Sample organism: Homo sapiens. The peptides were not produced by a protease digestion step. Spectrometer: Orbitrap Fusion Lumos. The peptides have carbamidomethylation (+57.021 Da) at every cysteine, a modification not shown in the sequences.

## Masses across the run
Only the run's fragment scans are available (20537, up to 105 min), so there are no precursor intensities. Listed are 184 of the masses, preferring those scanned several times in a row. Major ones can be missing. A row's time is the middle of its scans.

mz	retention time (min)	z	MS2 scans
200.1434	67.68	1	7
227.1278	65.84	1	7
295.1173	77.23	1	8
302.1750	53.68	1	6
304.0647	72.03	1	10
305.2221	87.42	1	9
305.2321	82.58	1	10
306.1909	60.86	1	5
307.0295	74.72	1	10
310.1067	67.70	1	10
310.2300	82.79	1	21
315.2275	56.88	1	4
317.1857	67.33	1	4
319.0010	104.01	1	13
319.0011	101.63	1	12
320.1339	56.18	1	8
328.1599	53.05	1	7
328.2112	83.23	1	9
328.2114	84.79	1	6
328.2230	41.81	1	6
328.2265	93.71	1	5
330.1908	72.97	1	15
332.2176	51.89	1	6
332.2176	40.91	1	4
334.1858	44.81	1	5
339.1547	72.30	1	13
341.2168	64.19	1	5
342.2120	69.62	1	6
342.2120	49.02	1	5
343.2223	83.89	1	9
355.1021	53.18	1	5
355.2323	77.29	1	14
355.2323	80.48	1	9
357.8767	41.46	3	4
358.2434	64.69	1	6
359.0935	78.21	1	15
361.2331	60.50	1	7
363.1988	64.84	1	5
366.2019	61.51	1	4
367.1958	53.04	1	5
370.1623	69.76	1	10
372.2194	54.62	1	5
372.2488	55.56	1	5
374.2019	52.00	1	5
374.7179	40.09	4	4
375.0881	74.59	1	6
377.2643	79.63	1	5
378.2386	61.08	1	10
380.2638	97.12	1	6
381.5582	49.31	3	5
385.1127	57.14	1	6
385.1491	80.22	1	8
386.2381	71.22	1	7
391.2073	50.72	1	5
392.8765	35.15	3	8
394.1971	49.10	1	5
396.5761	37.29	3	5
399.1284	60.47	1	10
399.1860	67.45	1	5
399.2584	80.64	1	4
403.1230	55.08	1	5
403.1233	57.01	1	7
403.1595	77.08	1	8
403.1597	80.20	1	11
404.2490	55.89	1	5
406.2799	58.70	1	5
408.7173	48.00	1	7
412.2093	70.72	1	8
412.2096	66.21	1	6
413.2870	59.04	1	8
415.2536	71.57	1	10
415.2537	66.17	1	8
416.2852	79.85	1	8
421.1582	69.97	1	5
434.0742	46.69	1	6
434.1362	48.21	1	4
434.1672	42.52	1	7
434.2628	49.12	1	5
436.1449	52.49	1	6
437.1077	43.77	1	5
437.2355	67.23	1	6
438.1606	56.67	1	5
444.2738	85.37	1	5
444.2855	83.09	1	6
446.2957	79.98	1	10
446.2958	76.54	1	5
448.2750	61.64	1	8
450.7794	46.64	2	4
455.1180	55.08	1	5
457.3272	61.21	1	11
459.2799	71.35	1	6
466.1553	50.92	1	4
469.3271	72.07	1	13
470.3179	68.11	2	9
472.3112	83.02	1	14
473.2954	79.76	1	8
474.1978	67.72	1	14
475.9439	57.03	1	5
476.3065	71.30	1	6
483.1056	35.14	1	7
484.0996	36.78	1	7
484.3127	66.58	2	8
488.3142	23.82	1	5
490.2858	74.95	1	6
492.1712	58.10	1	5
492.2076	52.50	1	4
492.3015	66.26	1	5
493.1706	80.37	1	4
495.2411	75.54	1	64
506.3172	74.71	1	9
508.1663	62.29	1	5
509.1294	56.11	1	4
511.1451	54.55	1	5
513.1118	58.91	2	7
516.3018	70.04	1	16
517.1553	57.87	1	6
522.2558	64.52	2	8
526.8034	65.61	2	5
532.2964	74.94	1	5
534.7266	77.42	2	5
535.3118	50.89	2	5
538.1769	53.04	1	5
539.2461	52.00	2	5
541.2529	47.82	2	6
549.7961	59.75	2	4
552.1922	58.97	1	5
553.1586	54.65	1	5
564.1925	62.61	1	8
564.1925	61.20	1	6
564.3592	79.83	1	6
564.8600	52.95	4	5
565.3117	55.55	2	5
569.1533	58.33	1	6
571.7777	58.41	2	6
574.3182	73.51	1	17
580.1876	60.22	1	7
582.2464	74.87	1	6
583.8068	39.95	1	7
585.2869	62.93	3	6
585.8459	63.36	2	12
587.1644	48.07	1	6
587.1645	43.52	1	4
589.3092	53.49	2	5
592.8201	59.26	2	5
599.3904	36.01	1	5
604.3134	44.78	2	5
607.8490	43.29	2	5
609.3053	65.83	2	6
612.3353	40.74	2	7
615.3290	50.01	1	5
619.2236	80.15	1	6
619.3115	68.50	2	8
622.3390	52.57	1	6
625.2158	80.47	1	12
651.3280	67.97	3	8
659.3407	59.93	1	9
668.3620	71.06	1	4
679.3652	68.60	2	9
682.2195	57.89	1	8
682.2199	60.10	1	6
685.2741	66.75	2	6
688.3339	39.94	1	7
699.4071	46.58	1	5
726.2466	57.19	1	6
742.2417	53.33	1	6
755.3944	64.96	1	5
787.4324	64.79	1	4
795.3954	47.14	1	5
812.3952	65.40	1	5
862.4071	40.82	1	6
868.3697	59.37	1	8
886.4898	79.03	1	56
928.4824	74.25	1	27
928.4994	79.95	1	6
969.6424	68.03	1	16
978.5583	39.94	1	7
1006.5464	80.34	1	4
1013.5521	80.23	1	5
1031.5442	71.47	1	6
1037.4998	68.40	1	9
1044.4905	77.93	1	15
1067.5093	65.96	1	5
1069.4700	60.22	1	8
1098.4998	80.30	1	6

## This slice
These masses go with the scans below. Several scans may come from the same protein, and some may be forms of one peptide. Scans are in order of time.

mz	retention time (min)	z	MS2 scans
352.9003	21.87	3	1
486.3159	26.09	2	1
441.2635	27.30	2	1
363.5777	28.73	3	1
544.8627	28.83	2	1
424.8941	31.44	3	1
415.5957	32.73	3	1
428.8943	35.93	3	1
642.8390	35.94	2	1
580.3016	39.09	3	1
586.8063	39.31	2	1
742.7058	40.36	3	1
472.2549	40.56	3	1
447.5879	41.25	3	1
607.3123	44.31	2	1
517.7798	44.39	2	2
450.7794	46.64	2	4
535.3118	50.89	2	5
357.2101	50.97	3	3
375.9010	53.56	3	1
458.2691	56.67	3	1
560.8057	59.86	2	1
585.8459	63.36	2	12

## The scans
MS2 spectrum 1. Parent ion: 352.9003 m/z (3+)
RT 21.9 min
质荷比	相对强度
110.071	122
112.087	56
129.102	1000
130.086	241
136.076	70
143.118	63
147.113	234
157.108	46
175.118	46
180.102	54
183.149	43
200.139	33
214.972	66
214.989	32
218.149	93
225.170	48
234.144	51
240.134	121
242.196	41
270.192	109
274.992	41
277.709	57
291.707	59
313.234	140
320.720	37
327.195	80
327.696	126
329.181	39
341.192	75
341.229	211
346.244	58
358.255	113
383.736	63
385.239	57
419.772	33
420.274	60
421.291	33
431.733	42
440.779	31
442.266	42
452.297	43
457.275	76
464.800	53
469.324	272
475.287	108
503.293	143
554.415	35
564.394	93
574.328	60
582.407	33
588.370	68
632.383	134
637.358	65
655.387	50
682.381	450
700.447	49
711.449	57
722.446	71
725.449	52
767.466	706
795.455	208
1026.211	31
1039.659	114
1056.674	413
Match: RIAKLEKAK (99%)
Protein: Large ribosomal subunit protein eL8 (RPL7A, P62424)
Ion assignments: 129.10 y1-H2O; 469.32 b4; 130.09 y1-NH3; 147.11 y1; 341.23 b3; 313.23 a3; 270.19 b2; 475.29 y4; 218.15 y2; 564.39 b5-H2O; 457.28 y4-H2O; 588.37 y5; 420.27 b7^2; 291.71 b5^2; 346.24 y3; 711.45 b6; 112.09 R-NH3 immonium; 452.30 b4-NH3; 442.27 internal AKLE; 242.20 a2; 329.18 internal EKA; 554.42 a5; 582.41 b5; 200.14 y2-H2O

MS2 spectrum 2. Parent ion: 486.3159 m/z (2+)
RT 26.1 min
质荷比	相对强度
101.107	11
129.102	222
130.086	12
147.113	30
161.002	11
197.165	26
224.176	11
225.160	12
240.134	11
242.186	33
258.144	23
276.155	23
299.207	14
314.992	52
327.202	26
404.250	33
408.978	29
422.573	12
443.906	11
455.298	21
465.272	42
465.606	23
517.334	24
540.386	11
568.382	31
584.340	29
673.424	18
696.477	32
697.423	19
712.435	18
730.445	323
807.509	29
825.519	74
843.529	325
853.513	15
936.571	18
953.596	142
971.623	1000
Match: KLGGVIKEK (99%)
Protein: Nucleolar protein 58 (NOP58, Q9Y2X3)
Ion assignments: 971.62 precursor; 843.53 y8; 730.45 y7; 129.10 y1-H2O; 825.52 b8; 242.19 b2; 404.25 y3; 696.48 b7; 568.38 b6; 147.11 y1; 807.51 b8-H2O; 327.20 internal LGGV; 517.33 y4; 276.16 y2; 258.14 y2-H2O; 455.30 b5; 673.42 y6; 712.44 y7-H2O; 299.21 b3; 130.09 y1-NH3; 225.16 b2-NH3; 224.18 b2-H2O; 101.11 a1; 540.39 a6

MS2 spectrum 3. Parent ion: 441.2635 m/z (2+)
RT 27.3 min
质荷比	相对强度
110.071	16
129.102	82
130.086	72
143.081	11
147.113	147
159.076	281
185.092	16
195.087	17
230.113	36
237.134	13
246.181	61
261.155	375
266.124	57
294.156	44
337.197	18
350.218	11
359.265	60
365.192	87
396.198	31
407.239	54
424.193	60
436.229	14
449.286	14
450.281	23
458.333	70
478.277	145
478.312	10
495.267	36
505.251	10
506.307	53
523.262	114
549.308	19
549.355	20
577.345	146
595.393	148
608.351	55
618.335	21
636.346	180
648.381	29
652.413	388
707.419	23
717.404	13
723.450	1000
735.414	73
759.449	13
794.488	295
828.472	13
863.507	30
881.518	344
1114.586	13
Match: SAAGHVLVK (99%)
Protein: Terminal nucleotidyltransferase 5C (TENT5C, Q5VWP2)
Ion assignments: 723.45 y7; 652.41 y6; 881.52 precursor; 794.49 y8; 159.08 b2; 636.35 b7; 595.39 y5; 147.11 y1; 523.26 b6; 365.19 internal AGHV; 129.10 y1-H2O; 735.41 b8; 130.09 y1-NH3; 458.33 y4; 246.18 y2; 359.27 y3; 424.19 b5; 266.12 internal AGH; 608.35 a7; 407.24 internal GHVL; 294.16 internal GHV; 230.11 b3; 495.27 a6; 396.20 a5; 707.42 a8; 618.34 b7-H2O; 195.09 internal GH; 110.07 H immonium; 449.29 internal HVLV; 237.13 internal HV; 717.40 b8-H2O; 350.22 internal HVL; 143.08 internal AA; 505.25 b6-H2O

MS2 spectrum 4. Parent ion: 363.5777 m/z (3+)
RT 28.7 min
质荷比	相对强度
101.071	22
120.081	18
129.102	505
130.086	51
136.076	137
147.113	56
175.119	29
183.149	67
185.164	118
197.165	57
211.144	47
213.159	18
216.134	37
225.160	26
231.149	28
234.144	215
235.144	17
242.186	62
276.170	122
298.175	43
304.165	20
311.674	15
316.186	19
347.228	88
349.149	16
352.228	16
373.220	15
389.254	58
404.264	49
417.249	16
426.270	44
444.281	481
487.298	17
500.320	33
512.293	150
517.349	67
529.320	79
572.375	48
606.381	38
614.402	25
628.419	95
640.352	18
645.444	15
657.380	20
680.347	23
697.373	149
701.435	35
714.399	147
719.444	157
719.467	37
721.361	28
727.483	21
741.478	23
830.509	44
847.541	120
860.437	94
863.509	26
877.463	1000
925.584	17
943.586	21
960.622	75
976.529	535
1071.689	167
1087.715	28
Match: KLKFKPLSK (99%)
Protein: EH domain-binding protein 1 (EHBP1, Q8NDI1)
Ion assignments: 129.10 y1-H2O; 444.28 y4; 234.14 y2; 719.44 y6; 847.54 y7; 628.42 b5-NH3; 347.23 y3; 960.62 y8; 517.35 b4; 242.19 b2; 389.25 internal LKF; 147.11 y1; 130.09 y1-NH3; 404.26 internal KFK; 572.38 y5; 426.27 y4-H2O; 830.51 y7-NH3; 298.18 internal PLS; 216.13 y2-H2O; 701.44 y6-H2O; 500.32 b4-NH3; 225.16 b2-NH3; 120.08 F immonium; 925.58 b8-NH3; 645.44 b5; 373.22 internal FKP

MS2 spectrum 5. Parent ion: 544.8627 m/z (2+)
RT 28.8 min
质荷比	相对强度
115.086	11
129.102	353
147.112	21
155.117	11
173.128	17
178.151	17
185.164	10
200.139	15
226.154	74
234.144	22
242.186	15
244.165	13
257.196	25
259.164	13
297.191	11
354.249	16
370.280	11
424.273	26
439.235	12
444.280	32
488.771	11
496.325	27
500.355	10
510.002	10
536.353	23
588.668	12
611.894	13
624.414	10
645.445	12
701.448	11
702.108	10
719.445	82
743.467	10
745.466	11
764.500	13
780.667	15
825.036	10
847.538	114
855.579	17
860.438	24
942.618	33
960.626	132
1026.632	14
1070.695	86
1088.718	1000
The same neutral mass as scan 4, at another charge and at about the same time. Recurring here: that scan's b2, b5, y1, y2, y4, y6, y7 and y8.
Match: KLKFKPLSK (99%)
Protein: EH domain-binding protein 1 (EHBP1, Q8NDI1)
Ion assignments: 1088.72 precursor; 129.10 y1-H2O; 960.63 y8; 847.54 y7; 719.45 y6; 942.62 b8; 444.28 y4; 424.27 y7^2; 536.35 precursor-NH3^2; 234.14 y2; 147.11 y1; 855.58 b7; 242.19 b2; 645.45 b5; 370.28 b3

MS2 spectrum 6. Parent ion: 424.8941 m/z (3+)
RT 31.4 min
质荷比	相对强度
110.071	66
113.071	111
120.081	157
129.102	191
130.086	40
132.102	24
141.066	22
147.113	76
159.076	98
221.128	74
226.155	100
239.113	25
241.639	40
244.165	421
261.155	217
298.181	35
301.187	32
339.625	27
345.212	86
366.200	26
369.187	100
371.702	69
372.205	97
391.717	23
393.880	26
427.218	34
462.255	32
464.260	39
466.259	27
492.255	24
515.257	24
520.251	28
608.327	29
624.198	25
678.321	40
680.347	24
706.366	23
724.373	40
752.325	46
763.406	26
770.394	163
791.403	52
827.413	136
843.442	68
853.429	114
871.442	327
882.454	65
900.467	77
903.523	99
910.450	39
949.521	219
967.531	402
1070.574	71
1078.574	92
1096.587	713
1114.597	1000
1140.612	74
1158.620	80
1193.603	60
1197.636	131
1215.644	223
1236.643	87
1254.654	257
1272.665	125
Match: GTFSRELHTPK (99%)
Protein: Protein FAM53B (FAM53B, Q14153)
Ion assignments: 1114.60 y9; 1096.59 y9-H2O; 244.17 y2; 967.53 y8; 1215.64 y10; 949.52 y8-H2O; 129.10 y1-H2O; 120.08 F immonium; 1197.64 y10-H2O; 1272.67 precursor; 226.16 y2-H2O; 159.08 b2; 372.21 y9^3; 345.21 y3; 147.11 y1; 110.07 H immonium; 791.40 b7; 678.32 b6; 130.09 y1-NH3; 241.64 y4^2; 464.26 y4-H2O; 910.45 b8-H2O; 298.18 y5^2; 608.33 y10^2; 520.25 internal FSRE; 763.41 a7; 239.11 internal HT; 492.26 internal TFSR; 515.26 b9^2; 141.07 b2-H2O

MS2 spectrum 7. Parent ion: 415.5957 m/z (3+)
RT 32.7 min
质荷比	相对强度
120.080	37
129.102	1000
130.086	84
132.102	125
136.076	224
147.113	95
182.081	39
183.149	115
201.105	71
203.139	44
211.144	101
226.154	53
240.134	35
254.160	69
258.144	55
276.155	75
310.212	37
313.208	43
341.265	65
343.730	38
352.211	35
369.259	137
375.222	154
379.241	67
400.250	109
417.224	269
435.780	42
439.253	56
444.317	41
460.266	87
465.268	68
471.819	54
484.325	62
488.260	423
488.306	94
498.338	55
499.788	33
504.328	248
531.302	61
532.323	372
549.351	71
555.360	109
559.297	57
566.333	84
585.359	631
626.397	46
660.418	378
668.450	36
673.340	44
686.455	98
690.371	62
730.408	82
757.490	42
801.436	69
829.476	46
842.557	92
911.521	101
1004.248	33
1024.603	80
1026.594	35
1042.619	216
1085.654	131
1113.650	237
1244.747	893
Match: RVIYKPIVEK (99%)
Protein: N-acetyltransferase ESCO2 (ESCO2, Q56NI9)
Ion assignments: 129.10 y1-H2O; 585.36 y5; 660.42 b5; 532.32 b4; 504.33 a4; 136.08 Y immonium; 375.22 y3; 369.26 b3; 147.11 y1; 488.31 y4; 130.09 y1-NH3; 276.16 y2; 379.24 b6^2; 341.27 a3; 439.25 internal PIVE; 258.14 y2-H2O; 435.78 b7^2; 310.21 internal PIV; 120.08 b2-NH3^2
Looks chimeric with: RPYAAGGKKLAL (3+, m/z 415.59): 132.10 y1; 203.14 y2; 254.16 b2; 417.22 b3; 444.32 y4; 488.26 b4; 559.30 b5; 673.34 b7; 686.46 y7; 757.49 y8; 801.44 b8; 1042.62 b10; 1113.65 b11

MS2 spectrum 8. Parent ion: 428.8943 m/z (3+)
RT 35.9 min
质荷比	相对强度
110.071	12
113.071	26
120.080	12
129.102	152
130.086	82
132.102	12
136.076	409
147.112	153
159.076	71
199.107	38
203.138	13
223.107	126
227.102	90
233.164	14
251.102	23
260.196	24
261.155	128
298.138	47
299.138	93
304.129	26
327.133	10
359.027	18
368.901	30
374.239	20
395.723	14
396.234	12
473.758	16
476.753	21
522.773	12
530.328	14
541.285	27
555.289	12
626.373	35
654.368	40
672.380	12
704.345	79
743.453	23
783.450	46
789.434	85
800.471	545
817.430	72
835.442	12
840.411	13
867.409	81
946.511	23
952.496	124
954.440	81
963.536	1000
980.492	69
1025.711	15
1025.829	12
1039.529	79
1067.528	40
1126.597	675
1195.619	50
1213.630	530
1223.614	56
Match: ASYYGGRGVGGIK (99%)
Protein: Anthrax toxin receptor 1 (ANTXR1, Q9H6X2) (or a close relative)
Ion assignments: 963.54 y10; 1126.60 y11; 800.47 y9; 1213.63 y12; 136.08 Y immonium; 147.11 y1; 129.10 y1-H2O; 223.11 internal SY-CO; 299.14 internal YY-CO; 130.09 y1-NH3; 159.08 b2; 1195.62 y12-H2O; 783.45 y9-NH3; 304.13 b3-H2O; 260.20 y2; 946.51 y10-NH3; 743.45 y8; 251.10 internal SY; 374.24 y4; 473.76 y10-NH3^2; 530.33 y6; 555.29 y11-NH3^2; 327.13 internal YY

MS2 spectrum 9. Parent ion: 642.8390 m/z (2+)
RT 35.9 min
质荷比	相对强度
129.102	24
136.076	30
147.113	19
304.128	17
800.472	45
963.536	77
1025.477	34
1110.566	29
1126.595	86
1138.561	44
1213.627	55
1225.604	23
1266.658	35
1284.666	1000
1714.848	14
The same neutral mass as scan 8, at another charge and at about the same time. Shared peaks include scan 8's y1, y9, y10, y11 and y12.
Match: ASYYGGRGVGGIK (99%)
Protein: Anthrax toxin receptor 1 (ANTXR1, Q9H6X2) (or a close relative)
Ion assignments: 1284.67 precursor; 1126.60 y11; 963.54 y10; 1213.63 y12; 800.47 y9; 1138.56 b12; 1025.48 b11; 136.08 Y immonium; 1110.57 a12; 129.10 y1-H2O; 147.11 y1; 304.13 b3-H2O

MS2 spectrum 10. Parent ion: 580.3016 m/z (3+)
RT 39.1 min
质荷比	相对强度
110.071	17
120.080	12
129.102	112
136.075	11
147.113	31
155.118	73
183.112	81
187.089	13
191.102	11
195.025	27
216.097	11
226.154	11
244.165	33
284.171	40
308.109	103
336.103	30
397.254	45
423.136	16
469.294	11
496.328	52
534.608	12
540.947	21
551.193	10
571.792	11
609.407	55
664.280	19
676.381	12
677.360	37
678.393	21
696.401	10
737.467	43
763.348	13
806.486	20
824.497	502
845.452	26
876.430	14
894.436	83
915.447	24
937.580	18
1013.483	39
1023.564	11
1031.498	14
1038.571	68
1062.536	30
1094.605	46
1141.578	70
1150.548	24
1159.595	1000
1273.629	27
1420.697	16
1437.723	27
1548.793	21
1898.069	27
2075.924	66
Match: (ac)-SSGNAKIGHPAPNFKAT (90%)
Protein: Peroxiredoxin-1 (PRDX1, Q06830)
Ion assignments: 1159.60 b12; 894.44 b9; 1141.58 b12-H2O; 677.36 y6; 1062.54 b11; 1273.63 b13; 845.45 y8; 1548.79 b15; 110.07 H immonium; 1420.70 b14; 876.43 b9-H2O; 120.08 F immonium; 676.38 y13^2; 571.79 b12-NH3^2; 191.10 y2

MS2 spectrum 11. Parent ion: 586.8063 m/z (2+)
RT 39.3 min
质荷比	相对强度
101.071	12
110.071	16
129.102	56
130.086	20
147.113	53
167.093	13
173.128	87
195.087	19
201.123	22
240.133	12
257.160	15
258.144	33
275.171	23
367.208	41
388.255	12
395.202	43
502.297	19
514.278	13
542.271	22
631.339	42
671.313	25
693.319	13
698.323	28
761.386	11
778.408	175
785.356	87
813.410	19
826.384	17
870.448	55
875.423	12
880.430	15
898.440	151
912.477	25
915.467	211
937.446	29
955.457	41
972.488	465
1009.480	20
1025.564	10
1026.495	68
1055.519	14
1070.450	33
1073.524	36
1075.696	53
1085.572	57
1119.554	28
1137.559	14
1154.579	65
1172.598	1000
Match: SLGHFENLQK (99%)
Protein: Cip1-interacting zinc finger protein (CIZ1, Q9ULV3)
Ion assignments: 1172.60 precursor; 972.49 y8; 915.47 y7; 778.41 y6; 898.44 b8; 785.36 b7; 173.13 a2; 1026.50 b9; 1085.57 y9; 129.10 y1-H2O; 870.45 a8; 147.11 y1; 395.20 b4; 631.34 y5; 955.46 y8-NH3; 367.21 a4; 258.14 b3; 671.31 b6; 275.17 y2; 201.12 b2; 542.27 b5; 1009.48 b9-NH3; 130.09 y1-NH3; 502.30 y4; 195.09 internal GH; 110.07 H immonium; 257.16 y2-H2O; 880.43 b8-H2O; 167.09 internal GH-CO; 514.28 a5; 388.26 y3; 101.07 Q immonium; 240.13 b3-H2O; 761.39 y6-NH3

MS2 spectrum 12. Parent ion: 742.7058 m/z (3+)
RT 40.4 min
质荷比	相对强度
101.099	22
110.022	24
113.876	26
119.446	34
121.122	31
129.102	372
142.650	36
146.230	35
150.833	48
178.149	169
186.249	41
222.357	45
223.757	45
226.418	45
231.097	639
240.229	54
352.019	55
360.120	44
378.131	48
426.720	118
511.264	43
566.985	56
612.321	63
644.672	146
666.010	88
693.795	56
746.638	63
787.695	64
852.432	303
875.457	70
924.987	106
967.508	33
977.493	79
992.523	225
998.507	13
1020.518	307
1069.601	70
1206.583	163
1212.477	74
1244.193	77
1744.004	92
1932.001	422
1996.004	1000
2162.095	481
Match: SSGNAKIGHPAPNFKATAVM(ox)PD (60%); other (40%)
Protein: Peroxiredoxin-1 (PRDX1, Q06830), if the peptide is right
Ion assignments: 1996.00 b20; 231.10 y2; 1932.00 b20-CH4SO; 1020.52 b11; 852.43 b9; 992.52 a11; 1206.58 y11; 426.72 b9^2; 924.99 b19^2; 875.46 b18^2; 378.13 y3; 360.12 y3-H2O; 998.51 b20^2

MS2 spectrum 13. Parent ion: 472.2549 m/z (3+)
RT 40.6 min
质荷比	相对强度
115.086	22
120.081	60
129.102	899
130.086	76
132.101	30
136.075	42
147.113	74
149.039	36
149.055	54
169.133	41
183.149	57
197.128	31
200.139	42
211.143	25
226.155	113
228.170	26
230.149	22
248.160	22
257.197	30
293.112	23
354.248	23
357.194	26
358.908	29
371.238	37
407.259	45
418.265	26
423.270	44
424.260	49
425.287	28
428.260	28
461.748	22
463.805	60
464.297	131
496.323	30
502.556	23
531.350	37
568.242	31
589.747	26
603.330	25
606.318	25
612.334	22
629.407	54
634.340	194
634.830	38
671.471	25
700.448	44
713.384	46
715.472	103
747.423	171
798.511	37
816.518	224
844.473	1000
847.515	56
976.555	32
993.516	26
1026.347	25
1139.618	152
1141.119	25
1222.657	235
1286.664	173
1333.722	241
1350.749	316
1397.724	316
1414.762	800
Match: KM(ox)YEFAGRLVGK (90%)
Protein: Apoptosis-resistant E3 ubiquitin protein ligase 1 (AREL1, O15033)
Ion assignments: 129.10 y1-H2O; 1222.66 y11-CH4SO; 1286.66 y11; 1139.62 y10; 130.09 y1-NH3; 147.11 y1; 120.08 F immonium; 847.52 y8; 629.41 y6; 424.26 y8^2; 700.45 y7; 136.08 Y immonium; 634.83 b11^2; 976.56 y9; 568.24 b4; 606.32 b10^2

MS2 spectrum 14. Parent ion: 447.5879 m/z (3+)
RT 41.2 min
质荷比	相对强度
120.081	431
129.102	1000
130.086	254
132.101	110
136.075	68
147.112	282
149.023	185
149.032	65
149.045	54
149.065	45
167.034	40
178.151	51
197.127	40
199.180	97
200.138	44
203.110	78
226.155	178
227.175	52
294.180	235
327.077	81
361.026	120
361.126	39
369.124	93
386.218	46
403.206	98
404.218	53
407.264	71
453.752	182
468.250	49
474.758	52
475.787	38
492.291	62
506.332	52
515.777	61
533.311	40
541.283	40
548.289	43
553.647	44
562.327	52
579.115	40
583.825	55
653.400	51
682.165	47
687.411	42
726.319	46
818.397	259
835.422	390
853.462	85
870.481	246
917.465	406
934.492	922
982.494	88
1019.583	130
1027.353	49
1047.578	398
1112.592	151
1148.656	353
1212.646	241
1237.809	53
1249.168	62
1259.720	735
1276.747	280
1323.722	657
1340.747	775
Match: KM(ox)RGQAFVIFK (99%)
Protein: U1 small nuclear ribonucleoprotein A (SNRPA, P09012) (or a close relative)
Ion assignments: 129.10 y1-H2O; 934.49 b8; 1340.75 precursor; 120.08 F immonium; 917.47 b8-NH3; 1047.58 b9; 835.42 b7; 1148.66 y10-CH4SO; 147.11 y1; 818.40 b7-NH3; 130.09 y1-NH3; 1212.65 y10; 294.18 y2; 1019.58 a9; 407.26 y3; 515.78 b9-NH3^2; 506.33 y4; 653.40 y5; 533.31 y9^2

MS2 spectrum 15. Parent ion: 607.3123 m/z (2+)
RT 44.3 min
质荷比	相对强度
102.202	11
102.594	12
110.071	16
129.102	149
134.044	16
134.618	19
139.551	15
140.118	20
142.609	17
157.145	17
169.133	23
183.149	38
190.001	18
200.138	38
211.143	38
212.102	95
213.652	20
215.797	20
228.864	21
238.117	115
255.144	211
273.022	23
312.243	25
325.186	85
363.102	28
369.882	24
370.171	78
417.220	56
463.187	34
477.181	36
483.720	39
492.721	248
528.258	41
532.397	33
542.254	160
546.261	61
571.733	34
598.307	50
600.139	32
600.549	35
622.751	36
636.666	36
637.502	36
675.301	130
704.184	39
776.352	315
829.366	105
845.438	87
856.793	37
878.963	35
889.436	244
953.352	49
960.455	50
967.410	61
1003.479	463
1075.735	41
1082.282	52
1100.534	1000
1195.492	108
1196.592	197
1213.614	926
Match: LPNLTEEQRN (99%)
Protein: Immunoglobulin G-binding protein A (spa, P38507, Staphylococcus aureus), a common contaminant
Ion assignments: 1100.53 y9; 1213.61 precursor; 1003.48 y8; 776.35 y6; 889.44 y7; 542.25 y9-NH3^2; 675.30 y5; 212.10 internal PN; 325.19 b3; 546.26 y4; 417.22 y3; 598.31 precursor-H2O^2; 211.14 b2; 183.15 a2

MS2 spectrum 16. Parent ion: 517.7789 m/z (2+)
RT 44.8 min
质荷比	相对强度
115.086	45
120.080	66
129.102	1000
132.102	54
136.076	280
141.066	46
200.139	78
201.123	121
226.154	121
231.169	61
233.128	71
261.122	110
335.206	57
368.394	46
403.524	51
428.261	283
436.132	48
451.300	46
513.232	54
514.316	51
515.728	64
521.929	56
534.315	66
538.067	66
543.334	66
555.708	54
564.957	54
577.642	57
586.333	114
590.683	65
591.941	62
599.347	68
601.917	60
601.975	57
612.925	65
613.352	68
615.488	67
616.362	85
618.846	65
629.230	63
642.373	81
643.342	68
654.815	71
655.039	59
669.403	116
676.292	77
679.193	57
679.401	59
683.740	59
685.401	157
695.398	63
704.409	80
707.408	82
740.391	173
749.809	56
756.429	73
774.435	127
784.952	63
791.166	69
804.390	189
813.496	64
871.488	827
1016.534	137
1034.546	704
Match: YPSAQEKVL (98%)
Protein: 2',5'-phosphodiesterase 12 (PDE12, Q6L8Q7)
Ion assignments: 871.49 y8; 1034.55 precursor; 136.08 Y immonium; 804.39 b7; 774.44 y7; 261.12 b2; 616.36 y5; 676.29 b6; 756.43 y7-H2O; 233.13 a2; 231.17 y2; 132.10 y1; 513.23 internal PSAQE

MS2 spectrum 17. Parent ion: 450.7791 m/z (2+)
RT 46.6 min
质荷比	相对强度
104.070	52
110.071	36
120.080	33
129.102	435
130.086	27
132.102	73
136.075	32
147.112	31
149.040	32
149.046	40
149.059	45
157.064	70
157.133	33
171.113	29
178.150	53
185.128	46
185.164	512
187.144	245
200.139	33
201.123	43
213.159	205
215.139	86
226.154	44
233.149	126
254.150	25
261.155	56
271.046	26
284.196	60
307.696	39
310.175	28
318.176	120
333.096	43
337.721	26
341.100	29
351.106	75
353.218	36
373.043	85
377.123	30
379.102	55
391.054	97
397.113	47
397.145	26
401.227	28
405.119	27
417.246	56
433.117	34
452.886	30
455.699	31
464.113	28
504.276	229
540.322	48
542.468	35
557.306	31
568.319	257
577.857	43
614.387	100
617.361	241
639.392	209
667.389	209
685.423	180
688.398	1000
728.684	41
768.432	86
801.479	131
Match: VIALSVGNK (99%)
Protein: Nuclear pore membrane glycoprotein 210 (NUP210, Q8TEM1)
Ion assignments: 688.40 y7; 185.16 a2; 129.10 y1-H2O; 617.36 y6; 504.28 y5; 213.16 b2; 801.48 y8; 318.18 y3; 284.20 b3; 417.25 y4; 261.16 y2; 185.13 internal IA; 201.12 internal LS; 157.13 internal IA-CO; 147.11 y1; 130.09 y1-NH3

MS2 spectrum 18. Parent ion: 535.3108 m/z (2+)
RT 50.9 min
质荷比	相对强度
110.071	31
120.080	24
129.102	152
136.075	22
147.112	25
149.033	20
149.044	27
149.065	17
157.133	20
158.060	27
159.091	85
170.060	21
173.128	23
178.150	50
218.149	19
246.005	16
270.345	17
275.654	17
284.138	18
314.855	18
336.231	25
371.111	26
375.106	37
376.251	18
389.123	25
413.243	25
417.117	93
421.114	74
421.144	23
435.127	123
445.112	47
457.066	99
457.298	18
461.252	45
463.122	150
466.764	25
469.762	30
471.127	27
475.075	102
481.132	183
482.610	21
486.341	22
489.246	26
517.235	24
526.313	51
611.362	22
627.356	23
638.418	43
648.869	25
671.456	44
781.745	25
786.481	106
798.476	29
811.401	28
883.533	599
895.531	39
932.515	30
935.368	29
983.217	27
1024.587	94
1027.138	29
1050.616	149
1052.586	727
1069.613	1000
Match: WPDGKRVVL (98%)
Protein: S-adenosylhomocysteine hydrolase-like protein 1 (AHCYL1, O43865)
Ion assignments: 1069.61 precursor; 883.53 y8; 786.48 y7; 159.09 W immonium; 461.25 b8-NH3^2; 671.46 y6; 469.76 b8^2; 336.23 y6^2; 486.34 y4; 284.14 b2

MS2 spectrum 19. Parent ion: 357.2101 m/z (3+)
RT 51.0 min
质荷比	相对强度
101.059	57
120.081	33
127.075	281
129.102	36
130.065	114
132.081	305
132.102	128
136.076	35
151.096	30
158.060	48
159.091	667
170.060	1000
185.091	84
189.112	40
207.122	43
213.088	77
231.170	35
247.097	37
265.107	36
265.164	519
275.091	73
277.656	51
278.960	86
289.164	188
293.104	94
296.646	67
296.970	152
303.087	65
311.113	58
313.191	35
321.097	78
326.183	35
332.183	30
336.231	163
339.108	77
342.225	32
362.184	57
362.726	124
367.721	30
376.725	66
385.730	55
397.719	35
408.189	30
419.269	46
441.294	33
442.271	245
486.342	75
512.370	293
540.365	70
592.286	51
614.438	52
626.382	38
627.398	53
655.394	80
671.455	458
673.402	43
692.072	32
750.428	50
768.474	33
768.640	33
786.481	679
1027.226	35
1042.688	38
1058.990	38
The same neutral mass as scan 18, in a different charge state and at about the same time. Shared peaks include that scan's y4, y6, y6^2 and y7.
Match: WPDGKRVVL (99%)
Protein: S-adenosylhomocysteine hydrolase-like protein 1 (AHCYL1, O43865)
Ion assignments: 786.48 y7; 159.09 W immonium; 671.46 y6; 442.27 y8^2; 336.23 y6^2; 132.10 y1; 486.34 y4; 362.18 b6-NH3^2; 614.44 y5; 231.17 y2; 441.29 internal GKRV; 768.47 y7-H2O; 342.23 internal GKR

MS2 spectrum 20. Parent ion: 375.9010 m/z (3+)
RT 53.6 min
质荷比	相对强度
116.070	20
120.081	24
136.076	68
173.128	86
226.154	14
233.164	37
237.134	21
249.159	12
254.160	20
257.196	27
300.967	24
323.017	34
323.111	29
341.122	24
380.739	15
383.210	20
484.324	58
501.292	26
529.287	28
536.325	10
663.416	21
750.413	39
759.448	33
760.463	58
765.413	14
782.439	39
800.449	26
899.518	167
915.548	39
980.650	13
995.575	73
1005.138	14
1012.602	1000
Match: LPRFQPRVL (95%)
Protein: Cip1-interacting zinc finger protein (CIZ1, Q9ULV3)
Ion assignments: 1012.60 y8; 995.58 y8-NH3; 484.32 y4; 782.44 internal PRFQPR; 915.55 y7; 759.45 y6; 529.29 internal PRFQ; 120.08 F immonium; 254.16 internal PR

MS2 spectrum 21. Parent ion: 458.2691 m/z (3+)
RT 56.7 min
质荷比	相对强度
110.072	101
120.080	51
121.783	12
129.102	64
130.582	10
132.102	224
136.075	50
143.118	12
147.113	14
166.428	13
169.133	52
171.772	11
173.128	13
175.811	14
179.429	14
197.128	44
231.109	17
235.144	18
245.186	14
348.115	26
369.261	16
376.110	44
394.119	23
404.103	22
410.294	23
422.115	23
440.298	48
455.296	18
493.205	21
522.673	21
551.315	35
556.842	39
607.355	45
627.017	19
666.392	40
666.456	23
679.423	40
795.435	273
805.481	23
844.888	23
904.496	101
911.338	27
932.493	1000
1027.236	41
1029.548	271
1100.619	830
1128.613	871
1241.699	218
Match: LRVAPEEHPVLL (99%)
Protein: Actin, cytoplasmic 2 (ACTG1, P63261) (or a close relative)
Ion assignments: 932.49 b8; 1128.61 b10; 1100.62 a10; 795.44 b7; 1029.55 b9; 132.10 y1; 1241.70 b11; 904.50 a8; 110.07 H immonium; 169.13 internal PV-CO; 440.30 b4; 197.13 internal PV; 666.39 b6; 493.21 internal PEEH; 369.26 b3; 245.19 y2

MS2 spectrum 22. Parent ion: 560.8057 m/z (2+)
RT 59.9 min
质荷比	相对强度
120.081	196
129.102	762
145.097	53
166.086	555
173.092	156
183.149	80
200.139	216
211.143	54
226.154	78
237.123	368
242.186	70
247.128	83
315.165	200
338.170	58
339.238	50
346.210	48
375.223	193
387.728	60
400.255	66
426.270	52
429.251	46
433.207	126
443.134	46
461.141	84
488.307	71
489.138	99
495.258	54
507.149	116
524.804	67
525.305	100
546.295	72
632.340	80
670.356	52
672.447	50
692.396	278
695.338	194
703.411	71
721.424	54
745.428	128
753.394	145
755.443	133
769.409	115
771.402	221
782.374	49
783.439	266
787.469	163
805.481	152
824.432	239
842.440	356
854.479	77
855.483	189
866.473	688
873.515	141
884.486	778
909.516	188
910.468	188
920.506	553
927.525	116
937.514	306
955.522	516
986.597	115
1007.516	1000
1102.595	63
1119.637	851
Match: LPKSPPYTAF (99%)
Protein: Eukaryotic translation initiation factor 4B (EIF4B, P23588)
Ion assignments: 1007.52 y9; 884.49 b8; 866.47 b8-H2O; 166.09 y1; 955.52 b9; 237.12 y2; 937.51 b9-H2O; 783.44 b7; 120.08 F immonium; 695.34 y6; 910.47 y8; 173.09 internal TA; 755.44 a7; 433.21 internal PYTA; 927.53 a9; 183.15 a2; 226.15 internal PK; 338.17 y3; 211.14 b2; 495.26 y9-H2O^2; 145.10 internal TA-CO; 670.36 internal PKSPPY; 426.27 b4; 339.24 b3; 782.37 y7

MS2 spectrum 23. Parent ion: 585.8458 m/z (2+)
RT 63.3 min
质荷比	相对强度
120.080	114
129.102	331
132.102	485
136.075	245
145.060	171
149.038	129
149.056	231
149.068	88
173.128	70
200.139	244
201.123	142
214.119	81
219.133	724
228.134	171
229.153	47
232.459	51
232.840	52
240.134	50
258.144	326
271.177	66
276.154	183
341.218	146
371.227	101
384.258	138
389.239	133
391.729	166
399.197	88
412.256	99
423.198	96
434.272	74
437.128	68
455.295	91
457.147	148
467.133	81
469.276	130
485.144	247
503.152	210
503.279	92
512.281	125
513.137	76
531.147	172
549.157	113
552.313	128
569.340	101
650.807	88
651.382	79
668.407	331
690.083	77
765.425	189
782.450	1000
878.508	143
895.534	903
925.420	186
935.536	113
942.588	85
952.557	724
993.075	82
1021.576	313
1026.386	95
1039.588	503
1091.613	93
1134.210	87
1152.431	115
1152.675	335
Match: AKALANVNIGSL (99%)
Protein: Large ribosomal subunit protein P1 (RPLP1, P05386)
Ion assignments: 782.45 b8; 895.53 b9; 219.13 y2; 952.56 b10; 1039.59 b11; 132.10 y1; 668.41 b7; 258.14 y3-H2O; 1021.58 b11-H2O; 200.14 b2; 765.43 b8-NH3; 276.15 y3; 228.13 internal NI; 145.06 internal GS; 391.73 b8^2; 878.51 b9-NH3; 201.12 y2-H2O; 384.26 b4; 389.24 y4; 552.31 b6-NH3; 935.54 b10-NH3; 371.23 y4-H2O; 569.34 b6; 503.28 y5; 455.30 b5; 399.20 internal ANVN; 214.12 internal NV; 651.38 b7-NH3; 271.18 b3

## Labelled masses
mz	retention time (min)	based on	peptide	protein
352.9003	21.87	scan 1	RIAKLEKAK	RPL7A
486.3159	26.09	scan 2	KLGGVIKEK	NOP58
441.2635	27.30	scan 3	SAAGHVLVK	TENT5C
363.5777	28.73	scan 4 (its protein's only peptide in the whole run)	KLKFKPLSK	EHBP1 (rests on one peptide)
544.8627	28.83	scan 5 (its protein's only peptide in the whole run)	KLKFKPLSK	EHBP1 (rests on one peptide)
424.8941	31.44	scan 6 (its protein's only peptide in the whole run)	GTFSRELHTPK	FAM53B (rests on one peptide)
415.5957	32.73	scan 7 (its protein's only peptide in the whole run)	RVIYKPIVEK	ESCO2 (rests on one peptide)
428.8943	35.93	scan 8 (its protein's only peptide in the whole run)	ASYYGGRGVGGIK	ANTXR1 (or a close relative) (rests on one peptide)
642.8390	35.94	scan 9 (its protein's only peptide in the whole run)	ASYYGGRGVGGIK	ANTXR1 (or a close relative) (rests on one peptide)
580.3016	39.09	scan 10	(ac)-SSGNAKIGHPAPNFKAT	PRDX1
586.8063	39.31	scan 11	SLGHFENLQK	CIZ1
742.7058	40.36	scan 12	SSGNAKIGHPAPNFKATAVM(ox)PD (uncertain)	PRDX1, if the peptide is right
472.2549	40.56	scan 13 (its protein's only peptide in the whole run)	KM(ox)YEFAGRLVGK	AREL1 (rests on one peptide)
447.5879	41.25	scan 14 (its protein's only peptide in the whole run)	KM(ox)RGQAFVIFK	SNRPA (or a close relative) (rests on one peptide)
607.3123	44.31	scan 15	LPNLTEEQRN	spa of Staphylococcus aureus, a contaminant
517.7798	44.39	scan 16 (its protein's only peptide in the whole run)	YPSAQEKVL	PDE12 (rests on one peptide)
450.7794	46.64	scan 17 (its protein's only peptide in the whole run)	VIALSVGNK	NUP210 (rests on one peptide)
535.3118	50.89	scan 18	WPDGKRVVL	AHCYL1
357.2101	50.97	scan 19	WPDGKRVVL	AHCYL1
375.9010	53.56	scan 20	LPRFQPRVL	CIZ1
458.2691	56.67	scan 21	LRVAPEEHPVLL	ACTG1 (or a close relative)
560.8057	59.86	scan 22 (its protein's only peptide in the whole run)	LPKSPPYTAF	EIF4B (rests on one peptide)
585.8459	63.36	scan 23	AKALANVNIGSL	RPLP1

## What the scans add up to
- Scans 11 and 20: 2 peptides of Cip1-interacting zinc finger protein (CIZ1, Q9ULV3). These scans cover residues 308-316 and 821-830 of its 898 residues.